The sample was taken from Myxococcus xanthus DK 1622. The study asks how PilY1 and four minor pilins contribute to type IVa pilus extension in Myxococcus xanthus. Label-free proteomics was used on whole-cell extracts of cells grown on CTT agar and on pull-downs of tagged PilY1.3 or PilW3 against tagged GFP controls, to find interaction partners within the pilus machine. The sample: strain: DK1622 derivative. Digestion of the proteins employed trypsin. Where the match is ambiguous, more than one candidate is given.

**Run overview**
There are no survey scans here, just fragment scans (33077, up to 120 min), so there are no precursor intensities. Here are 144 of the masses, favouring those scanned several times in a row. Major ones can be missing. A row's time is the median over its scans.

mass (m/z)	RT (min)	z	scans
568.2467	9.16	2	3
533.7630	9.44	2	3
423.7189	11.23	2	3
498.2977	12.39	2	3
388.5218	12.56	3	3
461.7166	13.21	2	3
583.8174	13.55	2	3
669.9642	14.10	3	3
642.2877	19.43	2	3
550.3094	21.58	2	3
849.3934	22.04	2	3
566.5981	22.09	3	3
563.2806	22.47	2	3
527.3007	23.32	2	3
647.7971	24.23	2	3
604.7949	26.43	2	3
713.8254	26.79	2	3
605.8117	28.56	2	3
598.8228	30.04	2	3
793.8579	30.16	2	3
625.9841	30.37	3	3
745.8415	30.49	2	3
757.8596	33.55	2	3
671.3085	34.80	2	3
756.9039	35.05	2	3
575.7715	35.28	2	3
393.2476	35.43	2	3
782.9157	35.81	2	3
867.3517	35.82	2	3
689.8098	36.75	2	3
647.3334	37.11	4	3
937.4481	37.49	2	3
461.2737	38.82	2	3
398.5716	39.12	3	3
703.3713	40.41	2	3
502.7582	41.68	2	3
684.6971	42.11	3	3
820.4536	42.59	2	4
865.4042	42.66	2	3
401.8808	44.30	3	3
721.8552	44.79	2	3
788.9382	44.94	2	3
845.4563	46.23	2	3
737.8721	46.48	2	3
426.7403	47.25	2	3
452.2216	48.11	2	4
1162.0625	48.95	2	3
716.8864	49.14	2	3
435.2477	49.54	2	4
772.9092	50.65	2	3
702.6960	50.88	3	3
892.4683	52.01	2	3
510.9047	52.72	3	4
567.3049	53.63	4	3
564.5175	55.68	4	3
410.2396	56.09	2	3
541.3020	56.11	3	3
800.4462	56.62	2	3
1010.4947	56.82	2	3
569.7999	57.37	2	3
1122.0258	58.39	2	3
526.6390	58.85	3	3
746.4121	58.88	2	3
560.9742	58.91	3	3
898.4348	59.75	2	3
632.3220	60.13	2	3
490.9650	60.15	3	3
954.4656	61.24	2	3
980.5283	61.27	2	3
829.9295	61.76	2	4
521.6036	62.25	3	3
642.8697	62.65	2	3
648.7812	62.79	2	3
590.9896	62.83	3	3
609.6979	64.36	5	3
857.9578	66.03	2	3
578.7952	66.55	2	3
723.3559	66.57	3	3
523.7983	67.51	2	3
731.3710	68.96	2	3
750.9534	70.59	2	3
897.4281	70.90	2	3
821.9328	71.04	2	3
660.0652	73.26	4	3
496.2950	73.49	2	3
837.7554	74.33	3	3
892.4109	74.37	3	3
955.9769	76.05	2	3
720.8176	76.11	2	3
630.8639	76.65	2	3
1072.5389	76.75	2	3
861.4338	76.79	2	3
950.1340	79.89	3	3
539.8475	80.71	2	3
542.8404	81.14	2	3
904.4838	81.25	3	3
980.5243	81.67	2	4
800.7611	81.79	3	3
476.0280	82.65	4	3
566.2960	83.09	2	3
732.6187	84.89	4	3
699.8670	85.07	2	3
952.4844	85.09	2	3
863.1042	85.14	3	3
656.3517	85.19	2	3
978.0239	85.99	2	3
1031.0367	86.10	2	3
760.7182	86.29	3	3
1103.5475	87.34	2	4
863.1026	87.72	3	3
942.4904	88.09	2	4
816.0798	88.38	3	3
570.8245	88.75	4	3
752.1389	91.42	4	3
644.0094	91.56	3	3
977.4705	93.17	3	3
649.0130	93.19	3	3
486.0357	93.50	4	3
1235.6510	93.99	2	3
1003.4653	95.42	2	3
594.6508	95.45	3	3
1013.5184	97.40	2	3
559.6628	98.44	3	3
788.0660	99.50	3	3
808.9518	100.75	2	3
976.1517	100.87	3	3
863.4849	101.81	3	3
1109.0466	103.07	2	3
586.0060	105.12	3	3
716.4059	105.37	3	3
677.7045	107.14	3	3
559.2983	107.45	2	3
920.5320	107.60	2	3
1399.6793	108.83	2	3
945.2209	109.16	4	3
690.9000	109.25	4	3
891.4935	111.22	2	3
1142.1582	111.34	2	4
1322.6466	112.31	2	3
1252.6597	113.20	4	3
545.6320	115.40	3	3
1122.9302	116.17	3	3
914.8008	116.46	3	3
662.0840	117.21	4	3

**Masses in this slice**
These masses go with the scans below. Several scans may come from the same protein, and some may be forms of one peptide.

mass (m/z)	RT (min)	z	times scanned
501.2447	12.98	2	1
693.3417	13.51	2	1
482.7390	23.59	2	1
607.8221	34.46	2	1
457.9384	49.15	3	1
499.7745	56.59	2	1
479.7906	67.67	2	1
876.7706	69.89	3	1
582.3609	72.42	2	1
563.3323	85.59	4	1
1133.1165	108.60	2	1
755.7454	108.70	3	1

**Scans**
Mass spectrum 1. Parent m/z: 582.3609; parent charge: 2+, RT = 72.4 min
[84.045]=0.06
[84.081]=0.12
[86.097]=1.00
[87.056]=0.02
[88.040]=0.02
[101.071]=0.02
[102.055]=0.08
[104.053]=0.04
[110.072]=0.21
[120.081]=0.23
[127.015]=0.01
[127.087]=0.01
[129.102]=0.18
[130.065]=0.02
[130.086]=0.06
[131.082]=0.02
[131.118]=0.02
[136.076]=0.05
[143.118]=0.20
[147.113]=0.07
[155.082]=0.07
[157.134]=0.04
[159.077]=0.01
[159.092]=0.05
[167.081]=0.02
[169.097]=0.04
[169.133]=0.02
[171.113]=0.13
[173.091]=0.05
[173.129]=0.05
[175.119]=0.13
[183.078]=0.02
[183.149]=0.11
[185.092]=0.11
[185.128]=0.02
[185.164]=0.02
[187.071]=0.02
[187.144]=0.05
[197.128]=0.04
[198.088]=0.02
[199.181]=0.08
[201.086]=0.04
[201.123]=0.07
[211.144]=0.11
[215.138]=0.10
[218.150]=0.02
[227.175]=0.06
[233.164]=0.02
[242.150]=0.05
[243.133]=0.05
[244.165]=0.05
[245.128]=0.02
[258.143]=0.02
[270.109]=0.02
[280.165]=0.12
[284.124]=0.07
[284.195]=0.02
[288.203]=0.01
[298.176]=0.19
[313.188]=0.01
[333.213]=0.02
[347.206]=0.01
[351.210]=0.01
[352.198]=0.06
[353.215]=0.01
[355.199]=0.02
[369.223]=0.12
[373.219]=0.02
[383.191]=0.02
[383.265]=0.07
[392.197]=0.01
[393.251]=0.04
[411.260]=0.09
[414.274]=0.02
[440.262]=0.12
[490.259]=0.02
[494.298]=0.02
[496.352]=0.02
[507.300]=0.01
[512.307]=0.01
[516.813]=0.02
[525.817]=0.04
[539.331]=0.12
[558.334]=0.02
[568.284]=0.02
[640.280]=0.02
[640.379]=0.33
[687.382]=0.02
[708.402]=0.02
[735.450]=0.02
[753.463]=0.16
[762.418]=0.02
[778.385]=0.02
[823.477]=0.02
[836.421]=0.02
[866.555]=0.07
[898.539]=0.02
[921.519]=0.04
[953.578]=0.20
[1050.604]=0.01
Labelled peaks: 175.119 y1 | 369.223 y3 | 440.262 y4 | 539.331 y5 | 640.379 y6 | 753.463 y7 | 866.555 y8 | 953.578 y9 | 525.817 y10++ | 211.144 b2 | 298.176 b3 | 411.260 b4 | 352.198 y3-NH3 | 735.450 y7-H2O | 516.813 y10-H2O++ | 280.165 b3-H2O | 393.251 b4-H2O | 183.149 a2 | 383.265 a4 | 143.118 internal VA-CO | 167.081 internal PS-H2O | 169.097 internal AP | 171.113 internal VA | 173.129 internal SL-CO | 185.092 internal PS | 187.144 internal LT-CO | 197.128 internal LT-H2O | 199.181 internal LL-CO | 201.123 internal SL | 215.138 internal LT | 227.175 internal LL | 512.307 internal PSLLT | 86.097 Imm-L/I
Interpretation: LPSLLTVAPPR (confidence 0.99)
Source protein: Lantibiotic modification protein (MXAN_2857, Q1D8F5)

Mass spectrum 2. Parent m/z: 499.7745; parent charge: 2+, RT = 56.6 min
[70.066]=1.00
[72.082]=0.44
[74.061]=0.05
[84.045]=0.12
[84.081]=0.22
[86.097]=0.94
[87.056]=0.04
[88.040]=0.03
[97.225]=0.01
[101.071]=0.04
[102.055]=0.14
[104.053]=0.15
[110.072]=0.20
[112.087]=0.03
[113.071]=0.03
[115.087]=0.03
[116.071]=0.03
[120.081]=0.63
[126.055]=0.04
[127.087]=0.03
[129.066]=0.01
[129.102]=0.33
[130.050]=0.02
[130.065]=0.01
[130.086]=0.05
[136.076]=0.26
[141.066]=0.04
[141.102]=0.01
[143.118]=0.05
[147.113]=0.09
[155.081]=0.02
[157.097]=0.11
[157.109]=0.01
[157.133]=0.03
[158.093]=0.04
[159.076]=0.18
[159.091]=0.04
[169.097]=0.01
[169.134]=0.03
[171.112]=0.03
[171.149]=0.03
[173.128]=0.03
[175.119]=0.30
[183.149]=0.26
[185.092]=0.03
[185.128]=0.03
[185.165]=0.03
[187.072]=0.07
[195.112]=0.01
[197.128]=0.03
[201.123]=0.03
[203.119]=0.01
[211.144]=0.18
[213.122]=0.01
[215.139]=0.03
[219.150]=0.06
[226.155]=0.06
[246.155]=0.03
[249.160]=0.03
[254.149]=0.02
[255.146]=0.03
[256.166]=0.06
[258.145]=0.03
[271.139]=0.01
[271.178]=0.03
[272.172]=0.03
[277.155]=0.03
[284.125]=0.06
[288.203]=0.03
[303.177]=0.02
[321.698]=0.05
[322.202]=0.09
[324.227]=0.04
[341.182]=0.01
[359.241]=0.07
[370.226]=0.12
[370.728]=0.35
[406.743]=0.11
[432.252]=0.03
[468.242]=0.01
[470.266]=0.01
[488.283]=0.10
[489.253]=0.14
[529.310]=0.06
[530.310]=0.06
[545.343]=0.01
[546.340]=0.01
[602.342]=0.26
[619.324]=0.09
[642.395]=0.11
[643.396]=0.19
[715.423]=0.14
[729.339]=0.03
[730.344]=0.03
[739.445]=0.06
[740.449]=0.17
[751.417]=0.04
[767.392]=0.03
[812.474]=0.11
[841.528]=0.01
Labelled peaks: 175.119 y1 | 303.177 y2 | 489.253 y3 | 602.342 y4 | 715.423 y5 | 812.474 y6 | 406.743 y6++ | 187.072 b2 | 284.125 b3 | 157.109 y1-H2O | 158.093 y1-NH3 | 88.040 a1 | 159.076 a2 | 324.227 internal PLL | 70.066 Imm-P | 84.045 Imm-Q-NH3 | 86.097 Imm-L/I | 101.071 Imm-Q | 112.087 Imm-R-NH3 | 159.091 Imm-W
Interpretation: DAPLLWQR (confidence 0.99)
Source protein: Lantibiotic modification protein (MXAN_2857, Q1D8F5)
Likely co-fragmented peptide: SGLPPLSGLR, charge 2, m/z 498.80; its peaks: 258.145 b3 | 288.203 y2 | 545.343 y5 | 642.395 y6 | 739.445 y7

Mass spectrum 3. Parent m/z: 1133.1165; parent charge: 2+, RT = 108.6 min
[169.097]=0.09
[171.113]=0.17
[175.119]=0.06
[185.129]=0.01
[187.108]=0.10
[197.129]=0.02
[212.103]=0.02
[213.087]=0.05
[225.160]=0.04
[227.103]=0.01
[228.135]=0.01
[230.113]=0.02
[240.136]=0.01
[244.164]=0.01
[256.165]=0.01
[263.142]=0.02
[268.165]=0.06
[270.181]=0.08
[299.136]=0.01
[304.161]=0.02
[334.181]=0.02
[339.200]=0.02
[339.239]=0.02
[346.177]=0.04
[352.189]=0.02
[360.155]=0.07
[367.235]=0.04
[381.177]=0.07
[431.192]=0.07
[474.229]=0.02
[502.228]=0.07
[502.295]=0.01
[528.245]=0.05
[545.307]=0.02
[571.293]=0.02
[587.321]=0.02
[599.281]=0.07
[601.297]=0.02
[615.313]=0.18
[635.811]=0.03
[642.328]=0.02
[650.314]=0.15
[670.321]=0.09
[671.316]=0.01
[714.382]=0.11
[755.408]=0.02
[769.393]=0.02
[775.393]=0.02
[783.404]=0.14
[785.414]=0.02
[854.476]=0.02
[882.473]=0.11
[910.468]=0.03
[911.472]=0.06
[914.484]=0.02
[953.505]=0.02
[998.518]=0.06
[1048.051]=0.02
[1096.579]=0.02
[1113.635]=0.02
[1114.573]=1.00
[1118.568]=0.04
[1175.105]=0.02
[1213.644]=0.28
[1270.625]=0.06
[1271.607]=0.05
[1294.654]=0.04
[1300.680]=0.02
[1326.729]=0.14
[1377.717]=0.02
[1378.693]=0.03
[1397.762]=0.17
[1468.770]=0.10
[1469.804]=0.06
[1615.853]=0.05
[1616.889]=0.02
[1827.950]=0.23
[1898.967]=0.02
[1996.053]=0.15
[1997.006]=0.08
Labelled peaks: 175.119 y1 | 304.161 y2 | 545.307 y4 | 775.393 y6 | 1114.573 y9 | 1213.644 y10 | 1326.729 y11 | 1397.762 y12 | 1615.853 y14 | 1827.950 y16 | 914.484 y16++ | 1898.967 y17 | 1996.053 y18 | 998.518 y18++ | 1048.051 y19++ | 171.113 b2 | 270.181 b3 | 367.235 b4 | 1096.579 y9-H2O | 339.239 a4 | 169.097 internal PA | 185.129 internal AL | 197.129 internal VP | 213.087 internal PD | 256.165 internal AAL | 268.165 internal VPA | 360.155 internal PDF | 381.177 internal PAPD | 431.192 internal APDF | 502.228 internal PDFAA | 528.245 internal PAPDF | 599.281 internal PAPDFA | 615.313 internal PDFAAL
Interpretation: AVVPAPDFAALVPLETEQLER (confidence 0.90)
Source protein: Lantibiotic modification protein (MXAN_2857, Q1D8F5)

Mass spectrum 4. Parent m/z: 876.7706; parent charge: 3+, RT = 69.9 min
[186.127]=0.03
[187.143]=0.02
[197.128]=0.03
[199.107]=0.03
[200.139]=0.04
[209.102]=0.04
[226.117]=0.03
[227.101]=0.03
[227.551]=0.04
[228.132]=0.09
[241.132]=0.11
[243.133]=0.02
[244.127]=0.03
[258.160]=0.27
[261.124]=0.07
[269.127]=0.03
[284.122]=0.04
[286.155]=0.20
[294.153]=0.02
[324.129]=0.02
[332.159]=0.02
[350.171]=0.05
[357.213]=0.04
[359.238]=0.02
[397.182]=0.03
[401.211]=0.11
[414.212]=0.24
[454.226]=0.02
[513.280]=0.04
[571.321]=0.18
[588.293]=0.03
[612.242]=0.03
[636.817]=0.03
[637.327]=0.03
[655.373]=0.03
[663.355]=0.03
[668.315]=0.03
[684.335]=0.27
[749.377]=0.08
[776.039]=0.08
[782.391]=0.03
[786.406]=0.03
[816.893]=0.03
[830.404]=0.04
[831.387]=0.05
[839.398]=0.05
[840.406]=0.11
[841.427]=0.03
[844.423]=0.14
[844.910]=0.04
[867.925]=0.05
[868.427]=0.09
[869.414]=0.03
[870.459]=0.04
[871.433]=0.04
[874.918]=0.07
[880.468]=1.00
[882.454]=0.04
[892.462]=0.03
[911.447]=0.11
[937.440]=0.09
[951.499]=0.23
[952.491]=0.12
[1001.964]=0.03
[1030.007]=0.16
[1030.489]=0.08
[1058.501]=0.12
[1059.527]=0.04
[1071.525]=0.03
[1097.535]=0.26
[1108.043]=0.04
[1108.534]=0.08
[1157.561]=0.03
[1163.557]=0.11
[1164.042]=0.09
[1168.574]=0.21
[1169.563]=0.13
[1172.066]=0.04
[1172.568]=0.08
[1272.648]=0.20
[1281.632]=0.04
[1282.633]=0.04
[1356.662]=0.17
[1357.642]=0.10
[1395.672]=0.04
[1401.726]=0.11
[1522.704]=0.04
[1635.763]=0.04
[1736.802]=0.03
Labelled peaks: 401.211 y3 | 294.153 y4++ | 684.335 y5 | 880.468 y7 | 951.499 y8 | 588.293 y10++ | 1272.648 y11 | 636.817 y11++ | 1635.763 y14 | 1736.802 y15 | 937.440 y16++ | 1001.964 y17++ | 1058.501 y18++ | 1108.043 y19++ | 1172.066 y20++ | 286.155 b2 | 414.212 b3 | 513.280 b4 | 892.462 b7 | 1356.662 b11 | 839.398 b14++ | 874.918 b15++ | 1071.525 y9-NH3 | 1157.561 y10-H2O | 1163.557 y20-NH3++ | 397.182 b3-NH3 | 1522.704 b13-H2O | 830.404 b14-H2O++ | 258.160 a2 | 197.128 internal PV | 199.107 internal EP-CO | 200.139 internal VQ-CO | 209.102 internal HA | 227.101 internal EP | 228.132 internal VQ | 243.133 internal LE | 1172.568 y20++ isotope
Interpretation: WVQVLEHTYAEPSHAPVPWPER (confidence 0.99)
Source protein: Lantibiotic modification protein (MXAN_2857, Q1D8F5)

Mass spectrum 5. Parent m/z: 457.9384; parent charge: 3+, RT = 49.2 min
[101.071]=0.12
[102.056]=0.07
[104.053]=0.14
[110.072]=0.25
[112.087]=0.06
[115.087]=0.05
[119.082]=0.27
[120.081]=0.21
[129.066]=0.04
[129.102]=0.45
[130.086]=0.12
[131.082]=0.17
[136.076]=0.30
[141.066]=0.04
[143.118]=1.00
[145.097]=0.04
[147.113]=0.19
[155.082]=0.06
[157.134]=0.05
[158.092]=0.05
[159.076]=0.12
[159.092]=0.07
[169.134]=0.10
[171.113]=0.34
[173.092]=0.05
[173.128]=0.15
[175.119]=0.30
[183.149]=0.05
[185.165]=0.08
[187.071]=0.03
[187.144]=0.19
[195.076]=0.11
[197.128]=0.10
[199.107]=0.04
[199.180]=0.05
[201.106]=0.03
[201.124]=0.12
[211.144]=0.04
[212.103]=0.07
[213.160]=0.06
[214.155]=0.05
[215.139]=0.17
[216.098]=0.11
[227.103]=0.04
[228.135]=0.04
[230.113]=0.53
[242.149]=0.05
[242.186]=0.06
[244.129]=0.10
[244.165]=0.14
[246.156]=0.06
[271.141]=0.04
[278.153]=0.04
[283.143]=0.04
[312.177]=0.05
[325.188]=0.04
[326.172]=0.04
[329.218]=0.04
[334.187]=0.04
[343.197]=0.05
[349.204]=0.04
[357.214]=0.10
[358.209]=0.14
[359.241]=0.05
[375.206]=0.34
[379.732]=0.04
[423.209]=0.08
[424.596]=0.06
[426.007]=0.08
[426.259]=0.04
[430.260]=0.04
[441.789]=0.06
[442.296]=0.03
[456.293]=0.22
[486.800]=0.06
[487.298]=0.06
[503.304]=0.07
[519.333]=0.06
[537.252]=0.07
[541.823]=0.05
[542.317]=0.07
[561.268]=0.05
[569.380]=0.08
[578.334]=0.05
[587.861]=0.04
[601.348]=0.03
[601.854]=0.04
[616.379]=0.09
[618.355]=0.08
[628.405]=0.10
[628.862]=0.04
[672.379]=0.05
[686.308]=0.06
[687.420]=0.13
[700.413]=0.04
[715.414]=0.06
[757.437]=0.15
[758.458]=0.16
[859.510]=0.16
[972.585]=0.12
Labelled peaks: 147.113 y1 | 278.153 y2 | 375.206 y3 | 503.304 y4 | 616.379 y5 | 687.420 y6 | 758.458 y7 | 379.732 y7++ | 859.510 y8 | 430.260 y8++ | 972.585 y9 | 486.800 y9++ | 601.348 y11++ | 171.113 b2 | 129.102 y1-H2O | 130.086 y1-NH3 | 541.823 y10-H2O++ | 542.317 y10-NH3++ | 143.118 a2 | 244.165 a3 | 244.129 internal TAA | 325.188 internal TQL-H2O | 343.197 internal TQL | 357.214 internal LTAA | 101.071 Imm-Q | 104.053 Imm-M | 487.298 y9++ isotope | 601.854 y11++ isotope
Interpretation: AVTQLTAALKPMK (confidence 0.99)
Source protein: Lantibiotic modification protein (MXAN_2857, Q1D8F5)

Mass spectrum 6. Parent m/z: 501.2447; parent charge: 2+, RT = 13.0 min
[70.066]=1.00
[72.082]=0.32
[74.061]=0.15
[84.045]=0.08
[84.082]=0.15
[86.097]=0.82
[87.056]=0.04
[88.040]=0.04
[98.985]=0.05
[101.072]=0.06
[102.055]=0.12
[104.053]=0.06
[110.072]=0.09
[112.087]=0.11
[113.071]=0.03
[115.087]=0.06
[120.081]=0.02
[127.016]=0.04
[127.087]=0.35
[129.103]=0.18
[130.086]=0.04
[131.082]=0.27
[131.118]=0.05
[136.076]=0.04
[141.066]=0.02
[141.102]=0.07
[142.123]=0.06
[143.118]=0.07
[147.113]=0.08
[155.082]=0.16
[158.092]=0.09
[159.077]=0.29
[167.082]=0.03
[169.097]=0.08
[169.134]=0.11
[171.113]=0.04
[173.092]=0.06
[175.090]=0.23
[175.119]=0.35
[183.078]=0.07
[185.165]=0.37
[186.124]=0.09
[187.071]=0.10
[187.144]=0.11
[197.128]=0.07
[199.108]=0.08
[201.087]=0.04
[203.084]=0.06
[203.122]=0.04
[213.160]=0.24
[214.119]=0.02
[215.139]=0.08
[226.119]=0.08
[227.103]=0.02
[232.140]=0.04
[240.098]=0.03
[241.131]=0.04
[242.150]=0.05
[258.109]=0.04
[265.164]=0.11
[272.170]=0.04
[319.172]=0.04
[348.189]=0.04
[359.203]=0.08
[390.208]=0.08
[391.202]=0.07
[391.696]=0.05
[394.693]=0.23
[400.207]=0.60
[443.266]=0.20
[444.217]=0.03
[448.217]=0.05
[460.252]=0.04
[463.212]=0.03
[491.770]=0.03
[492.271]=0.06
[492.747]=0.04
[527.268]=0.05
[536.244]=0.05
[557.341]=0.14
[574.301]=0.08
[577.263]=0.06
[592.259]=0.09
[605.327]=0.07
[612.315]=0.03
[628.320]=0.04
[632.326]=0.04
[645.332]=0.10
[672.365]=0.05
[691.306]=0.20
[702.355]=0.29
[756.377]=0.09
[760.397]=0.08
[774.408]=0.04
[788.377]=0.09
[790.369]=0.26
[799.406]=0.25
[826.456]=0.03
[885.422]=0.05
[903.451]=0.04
Labelled peaks: 175.119 y1 | 359.203 y3 | 460.252 y4 | 574.301 y5 | 645.332 y6 | 702.355 y7 | 799.406 y8 | 400.207 y8++ | 203.084 b2 | 158.092 y1-NH3 | 391.202 y8-H2O++ | 391.696 y8-NH3++ | 175.090 a2 | 226.119 internal PGA | 70.066 Imm-P | 74.061 Imm-T | 87.056 Imm-N | 104.053 Imm-M | 112.087 Imm-R-NH3
Interpretation: AMPGANTPSR (confidence 0.99)
Source protein: Lantibiotic modification protein (MXAN_2857, Q1D8F5)

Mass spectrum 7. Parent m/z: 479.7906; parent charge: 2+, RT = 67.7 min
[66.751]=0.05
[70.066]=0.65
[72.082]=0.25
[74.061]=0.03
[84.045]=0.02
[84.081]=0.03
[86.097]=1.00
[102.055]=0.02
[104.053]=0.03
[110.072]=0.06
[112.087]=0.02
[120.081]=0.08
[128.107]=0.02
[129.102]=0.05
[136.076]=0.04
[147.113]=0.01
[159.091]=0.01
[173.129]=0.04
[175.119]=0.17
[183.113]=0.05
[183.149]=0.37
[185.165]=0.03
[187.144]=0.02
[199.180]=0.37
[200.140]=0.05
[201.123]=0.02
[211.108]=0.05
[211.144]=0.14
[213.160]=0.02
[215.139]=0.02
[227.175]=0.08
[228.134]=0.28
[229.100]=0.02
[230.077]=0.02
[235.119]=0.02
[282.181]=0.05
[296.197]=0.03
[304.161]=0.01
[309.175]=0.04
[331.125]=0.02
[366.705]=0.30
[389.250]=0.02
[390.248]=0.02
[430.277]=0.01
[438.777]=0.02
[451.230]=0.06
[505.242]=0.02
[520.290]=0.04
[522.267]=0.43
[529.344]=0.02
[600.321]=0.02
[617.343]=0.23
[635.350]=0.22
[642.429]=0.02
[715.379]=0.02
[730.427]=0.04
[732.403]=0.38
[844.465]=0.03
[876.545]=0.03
Labelled peaks: 175.119 y1 | 304.161 y2 | 451.230 y3 | 522.267 y4 | 635.350 y5 | 732.403 y6 | 366.705 y6++ | 227.175 b2 | 505.242 y4-NH3 | 617.343 y5-H2O | 309.175 y5-H2O++ | 715.379 y6-NH3 | 199.180 a2 | 183.149 internal LP-CO | 211.144 internal LP | 282.181 internal PLA | 70.066 Imm-P | 84.045 Imm-E-H2O | 86.097 Imm-L/I | 102.055 Imm-E | 112.087 Imm-R-NH3 | 120.081 Imm-F
Interpretation: LLPLAFER (confidence 0.99)
Source protein: Lantibiotic modification protein (MXAN_2857, Q1D8F5)

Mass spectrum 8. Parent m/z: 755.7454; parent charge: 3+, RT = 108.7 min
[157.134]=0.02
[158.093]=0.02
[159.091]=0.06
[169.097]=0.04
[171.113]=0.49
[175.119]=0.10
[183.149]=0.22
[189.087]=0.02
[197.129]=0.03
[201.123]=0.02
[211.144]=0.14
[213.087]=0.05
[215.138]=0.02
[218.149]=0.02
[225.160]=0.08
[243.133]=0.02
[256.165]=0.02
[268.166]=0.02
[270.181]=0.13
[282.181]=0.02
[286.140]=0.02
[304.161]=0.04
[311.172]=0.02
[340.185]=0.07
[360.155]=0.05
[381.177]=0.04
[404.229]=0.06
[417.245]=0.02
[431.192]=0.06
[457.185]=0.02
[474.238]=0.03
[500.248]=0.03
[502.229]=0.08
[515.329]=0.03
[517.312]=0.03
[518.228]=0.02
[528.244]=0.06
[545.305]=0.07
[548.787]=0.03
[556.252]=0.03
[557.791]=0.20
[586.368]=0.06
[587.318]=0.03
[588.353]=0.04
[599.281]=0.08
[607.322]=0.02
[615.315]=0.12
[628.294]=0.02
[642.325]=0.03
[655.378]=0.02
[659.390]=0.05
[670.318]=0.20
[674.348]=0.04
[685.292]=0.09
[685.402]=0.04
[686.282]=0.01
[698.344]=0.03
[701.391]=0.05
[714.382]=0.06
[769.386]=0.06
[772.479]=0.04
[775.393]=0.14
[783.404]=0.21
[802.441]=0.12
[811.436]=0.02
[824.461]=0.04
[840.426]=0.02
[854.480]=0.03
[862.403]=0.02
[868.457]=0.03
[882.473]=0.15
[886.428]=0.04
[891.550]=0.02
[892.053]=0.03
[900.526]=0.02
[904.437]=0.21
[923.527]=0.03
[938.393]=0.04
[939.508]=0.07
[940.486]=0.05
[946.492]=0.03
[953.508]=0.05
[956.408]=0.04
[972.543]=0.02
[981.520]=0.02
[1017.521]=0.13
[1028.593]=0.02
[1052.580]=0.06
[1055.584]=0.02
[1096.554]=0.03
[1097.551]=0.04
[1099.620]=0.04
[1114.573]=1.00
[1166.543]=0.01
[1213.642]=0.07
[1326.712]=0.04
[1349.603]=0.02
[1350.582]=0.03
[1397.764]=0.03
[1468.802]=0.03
Same neutral mass as scan 3, in a different charge state and at about the same time. Recurring here: that scan's b3, y1, y2, y4, y6, y9, y10 and y12.
Labelled peaks: 175.119 y1 | 304.161 y2 | 417.245 y3 | 545.305 y4 | 674.348 y5 | 775.393 y6 | 904.437 y7 | 1017.521 y8 | 1114.573 y9 | 557.791 y9++ | 1213.642 y10 | 607.322 y10++ | 1397.764 y12 | 1468.802 y13 | 171.113 b2 | 270.181 b3 | 868.457 b9 | 1052.580 b11 | 158.093 y1-NH3 | 886.428 y7-H2O | 1096.554 y9-H2O | 1097.551 y9-NH3 | 548.787 y9-H2O++ | 517.312 b6-H2O | 169.097 internal PA | 183.149 internal PL-CO | 197.129 internal VP | 211.144 internal PL | 213.087 internal PD | 215.138 internal LE-CO | 243.133 internal LE | 256.165 internal AAL | 268.166 internal VPA | 340.185 internal PLE | 360.155 internal PDF | 381.177 internal PAPD | 431.192 internal APDF | 502.229 internal PDFAA | 528.244 internal PAPDF | 599.281 internal PAPDFA | 615.315 internal PDFAAL
Interpretation: AVVPAPDFAALVPLETEQLER (confidence 0.99)
Source protein: Lantibiotic modification protein (MXAN_2857, Q1D8F5)
Likely co-fragmented peptide: STWNFHLGGEYGITDALQVR, charge 3, m/z 755.38; its peaks: 189.087 b2 | 515.329 y4 | 586.368 y5 | 701.391 y6 | 802.441 y7 | 972.543 y9

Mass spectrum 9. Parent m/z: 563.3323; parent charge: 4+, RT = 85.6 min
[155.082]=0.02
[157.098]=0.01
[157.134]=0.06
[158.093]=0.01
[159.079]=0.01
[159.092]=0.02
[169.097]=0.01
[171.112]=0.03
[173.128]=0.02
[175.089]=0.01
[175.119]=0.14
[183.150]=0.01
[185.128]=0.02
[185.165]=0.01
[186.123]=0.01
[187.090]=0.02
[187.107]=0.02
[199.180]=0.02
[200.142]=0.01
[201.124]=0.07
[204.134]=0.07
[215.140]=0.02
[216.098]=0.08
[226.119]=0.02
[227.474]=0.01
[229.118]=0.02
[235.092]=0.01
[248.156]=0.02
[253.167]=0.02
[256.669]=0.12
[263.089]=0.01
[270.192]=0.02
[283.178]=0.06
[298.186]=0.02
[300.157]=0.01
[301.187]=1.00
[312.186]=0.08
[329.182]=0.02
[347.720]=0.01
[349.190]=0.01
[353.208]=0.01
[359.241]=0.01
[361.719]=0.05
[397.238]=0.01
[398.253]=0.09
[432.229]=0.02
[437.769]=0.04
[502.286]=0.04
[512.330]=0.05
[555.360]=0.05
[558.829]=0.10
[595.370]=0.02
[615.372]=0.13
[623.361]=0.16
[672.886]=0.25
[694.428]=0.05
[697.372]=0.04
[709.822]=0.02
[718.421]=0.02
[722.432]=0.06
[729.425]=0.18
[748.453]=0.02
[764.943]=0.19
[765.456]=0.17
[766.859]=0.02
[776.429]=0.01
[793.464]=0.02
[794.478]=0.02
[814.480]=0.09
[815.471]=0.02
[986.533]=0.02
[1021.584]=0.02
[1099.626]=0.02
Labelled peaks: 175.119 y1 | 359.241 y3 | 555.360 y5 | 718.421 y6 | 437.769 y7++ | 502.286 y8++ | 558.829 y9++ | 615.372 y10++ | 672.886 y11++ | 729.425 y12++ | 764.943 y13++ | 814.480 y14++ | 270.192 b2 | 398.253 b3 | 248.156 b4++ | 623.361 b5 | 312.186 b5++ | 722.432 b6 | 361.719 b6++ | 793.464 b7 | 397.238 b7++ | 1021.584 b9 | 158.093 y1-NH3 | 986.533 y8-NH3 | 1099.626 y9-NH3 | 253.167 b2-NH3 | 353.208 b6-NH3++ | 776.429 b7-NH3 | 595.370 a5 | 157.134 internal AL-CO | 171.112 internal VA | 185.128 internal AL | 201.124 internal LD-CO | 226.119 internal QP | 229.118 internal LD | 300.157 internal ALD
Interpretation: LRQPQVALDILERYPVLAR (confidence 0.99)
Source protein: Lantibiotic modification protein (MXAN_2857, Q1D8F5)

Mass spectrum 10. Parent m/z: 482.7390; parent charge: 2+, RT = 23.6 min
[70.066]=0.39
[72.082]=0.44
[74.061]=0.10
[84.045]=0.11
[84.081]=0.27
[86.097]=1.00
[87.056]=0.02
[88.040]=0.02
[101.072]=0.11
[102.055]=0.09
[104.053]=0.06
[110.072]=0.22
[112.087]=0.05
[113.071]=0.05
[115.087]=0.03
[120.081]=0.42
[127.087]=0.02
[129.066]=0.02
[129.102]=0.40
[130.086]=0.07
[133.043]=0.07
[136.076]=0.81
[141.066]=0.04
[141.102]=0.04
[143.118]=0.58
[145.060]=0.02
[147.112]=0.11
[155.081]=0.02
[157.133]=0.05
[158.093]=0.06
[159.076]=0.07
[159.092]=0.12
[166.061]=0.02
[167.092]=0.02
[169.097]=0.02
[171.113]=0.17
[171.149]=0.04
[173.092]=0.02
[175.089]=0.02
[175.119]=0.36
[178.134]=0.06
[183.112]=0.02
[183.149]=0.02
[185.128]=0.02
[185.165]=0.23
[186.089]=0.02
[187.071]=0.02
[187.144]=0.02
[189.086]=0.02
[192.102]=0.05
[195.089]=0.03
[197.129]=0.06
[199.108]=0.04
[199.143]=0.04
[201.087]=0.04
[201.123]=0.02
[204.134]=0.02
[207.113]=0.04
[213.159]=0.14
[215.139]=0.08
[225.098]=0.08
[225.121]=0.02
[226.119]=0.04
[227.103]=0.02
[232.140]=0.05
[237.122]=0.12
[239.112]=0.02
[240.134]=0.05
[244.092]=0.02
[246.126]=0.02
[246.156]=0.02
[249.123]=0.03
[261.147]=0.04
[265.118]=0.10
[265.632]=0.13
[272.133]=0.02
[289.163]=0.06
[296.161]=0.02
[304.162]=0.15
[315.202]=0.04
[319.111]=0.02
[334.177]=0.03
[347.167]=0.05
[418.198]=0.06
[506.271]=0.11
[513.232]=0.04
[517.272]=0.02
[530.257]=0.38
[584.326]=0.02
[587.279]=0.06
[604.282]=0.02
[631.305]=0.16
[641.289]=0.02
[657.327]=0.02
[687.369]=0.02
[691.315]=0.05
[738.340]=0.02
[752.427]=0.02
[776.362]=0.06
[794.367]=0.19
Labelled peaks: 175.119 y1 | 304.162 y2 | 530.257 y4 | 265.632 y4++ | 631.305 y5 | 794.367 y6 | 171.113 b2 | 334.177 b3 | 158.093 y1-NH3 | 513.232 y4-NH3 | 776.362 y6-H2O | 143.118 a2 | 199.108 internal TP | 227.103 internal PE | 237.122 internal YT-CO | 265.118 internal YT | 70.066 Imm-P | 74.061 Imm-T | 84.045 Imm-E-H2O | 86.097 Imm-L/I | 102.055 Imm-E | 112.087 Imm-R-NH3 | 136.076 Imm-Y
Interpretation: GLYTPEER (confidence 0.99)
Source protein: Lantibiotic modification protein (MXAN_2857, Q1D8F5)

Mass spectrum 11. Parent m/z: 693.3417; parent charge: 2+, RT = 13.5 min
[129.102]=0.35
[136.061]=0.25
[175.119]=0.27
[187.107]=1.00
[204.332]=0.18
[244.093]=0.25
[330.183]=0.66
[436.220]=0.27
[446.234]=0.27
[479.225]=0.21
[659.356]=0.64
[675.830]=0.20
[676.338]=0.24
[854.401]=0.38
Labelled peaks: 175.119 y1 | 446.234 y4 | 659.356 y6 | 436.220 y8++ | 244.093 b3 | 854.401 y8-NH3
Interpretation: GEGLGTPDGRPSSR (confidence 0.90)
Source protein: Lantibiotic modification protein (MXAN_2857, Q1D8F5)

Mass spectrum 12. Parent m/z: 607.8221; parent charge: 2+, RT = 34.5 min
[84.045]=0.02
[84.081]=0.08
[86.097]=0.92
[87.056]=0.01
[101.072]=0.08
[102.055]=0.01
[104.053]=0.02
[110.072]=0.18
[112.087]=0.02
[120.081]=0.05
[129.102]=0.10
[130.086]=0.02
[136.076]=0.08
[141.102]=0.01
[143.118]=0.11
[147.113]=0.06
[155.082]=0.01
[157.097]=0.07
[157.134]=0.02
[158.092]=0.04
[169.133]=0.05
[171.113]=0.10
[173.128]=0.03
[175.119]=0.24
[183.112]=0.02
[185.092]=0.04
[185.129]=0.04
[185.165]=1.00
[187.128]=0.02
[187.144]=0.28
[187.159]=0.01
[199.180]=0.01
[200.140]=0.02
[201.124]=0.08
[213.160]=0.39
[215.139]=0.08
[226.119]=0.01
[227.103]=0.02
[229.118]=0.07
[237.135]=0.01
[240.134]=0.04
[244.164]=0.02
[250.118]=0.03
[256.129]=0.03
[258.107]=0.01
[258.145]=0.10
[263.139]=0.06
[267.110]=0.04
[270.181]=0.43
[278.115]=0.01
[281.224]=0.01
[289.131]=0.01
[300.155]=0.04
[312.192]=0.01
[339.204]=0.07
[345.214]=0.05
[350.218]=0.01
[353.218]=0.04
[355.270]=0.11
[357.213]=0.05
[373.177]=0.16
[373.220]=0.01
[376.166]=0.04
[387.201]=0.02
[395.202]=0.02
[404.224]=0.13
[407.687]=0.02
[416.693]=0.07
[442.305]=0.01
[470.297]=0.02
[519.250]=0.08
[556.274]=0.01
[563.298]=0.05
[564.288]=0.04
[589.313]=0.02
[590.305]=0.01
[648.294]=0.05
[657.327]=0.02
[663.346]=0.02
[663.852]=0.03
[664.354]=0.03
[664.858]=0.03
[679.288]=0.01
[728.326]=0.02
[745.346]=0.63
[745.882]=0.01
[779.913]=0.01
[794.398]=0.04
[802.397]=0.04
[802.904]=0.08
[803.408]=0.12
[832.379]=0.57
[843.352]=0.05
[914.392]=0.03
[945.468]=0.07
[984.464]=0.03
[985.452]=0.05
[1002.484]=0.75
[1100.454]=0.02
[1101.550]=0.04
Labelled peaks: 175.119 y1 | 404.224 y3 | 519.250 y4 | 648.294 y5 | 745.346 y6 | 373.177 y6++ | 832.379 y7 | 416.693 y7++ | 945.468 y8 | 1002.484 y9 | 1101.550 y10 | 213.160 b2 | 270.181 b3 | 470.297 b5 | 158.092 y1-NH3 | 387.201 y3-NH3 | 728.326 y6-NH3 | 407.687 y7-H2O++ | 985.452 y9-NH3 | 185.165 a2 | 442.305 a5 | 129.102 internal VG-CO | 143.118 internal GL-CO | 157.097 internal VG | 171.113 internal GL | 173.128 internal LS-CO | 183.112 internal LS-H2O | 185.092 internal SP | 201.124 internal LS | 227.103 internal PE | 240.134 internal GLS-H2O | 258.145 internal GLS | 357.213 internal VGLS | 84.045 Imm-E-H2O | 86.097 Imm-L/I | 101.072 Imm-Q | 102.055 Imm-E | 112.087 Imm-R-NH3
Interpretation: LVGLSPEDQTR (confidence 0.99)
Source protein: Lantibiotic modification protein (MXAN_2857, Q1D8F5)

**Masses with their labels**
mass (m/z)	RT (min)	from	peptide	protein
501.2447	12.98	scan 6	AMPGANTPSR	Lantibiotic modification protein (Q1D8F5)
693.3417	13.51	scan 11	GEGLGTPDGRPSSR	Lantibiotic modification protein (Q1D8F5)
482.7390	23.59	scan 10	GLYTPEER	Lantibiotic modification protein (Q1D8F5)
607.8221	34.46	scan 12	LVGLSPEDQTR	Lantibiotic modification protein (Q1D8F5)
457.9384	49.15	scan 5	AVTQLTAALKPMK	Lantibiotic modification protein (Q1D8F5)
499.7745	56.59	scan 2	DAPLLWQR	Lantibiotic modification protein (Q1D8F5)
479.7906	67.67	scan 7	LLPLAFER	Lantibiotic modification protein (Q1D8F5)
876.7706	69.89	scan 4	WVQVLEHTYAEPSHAPVPWPER	Lantibiotic modification protein (Q1D8F5)
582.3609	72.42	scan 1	LPSLLTVAPPR	Lantibiotic modification protein (Q1D8F5)
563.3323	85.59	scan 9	LRQPQVALDILERYPVLAR	Lantibiotic modification protein (Q1D8F5)
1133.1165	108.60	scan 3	AVVPAPDFAALVPLETEQLER	Lantibiotic modification protein (Q1D8F5)
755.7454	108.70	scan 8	AVVPAPDFAALVPLETEQLER	Lantibiotic modification protein (Q1D8F5)

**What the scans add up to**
- Scans 1, 2, 3, 4, 5, 6, 7, 8, 9, 10, 11 and 12: 11 peptides of Lantibiotic modification protein (MXAN_2857, Q1D8F5). These scans cover residues 10-19, 104-125, 145-157, 219-237, 260-267, 579-599, 638-648, 697-704, 921-928, 1075-1085 and 1089-1102 of its 1107 residues.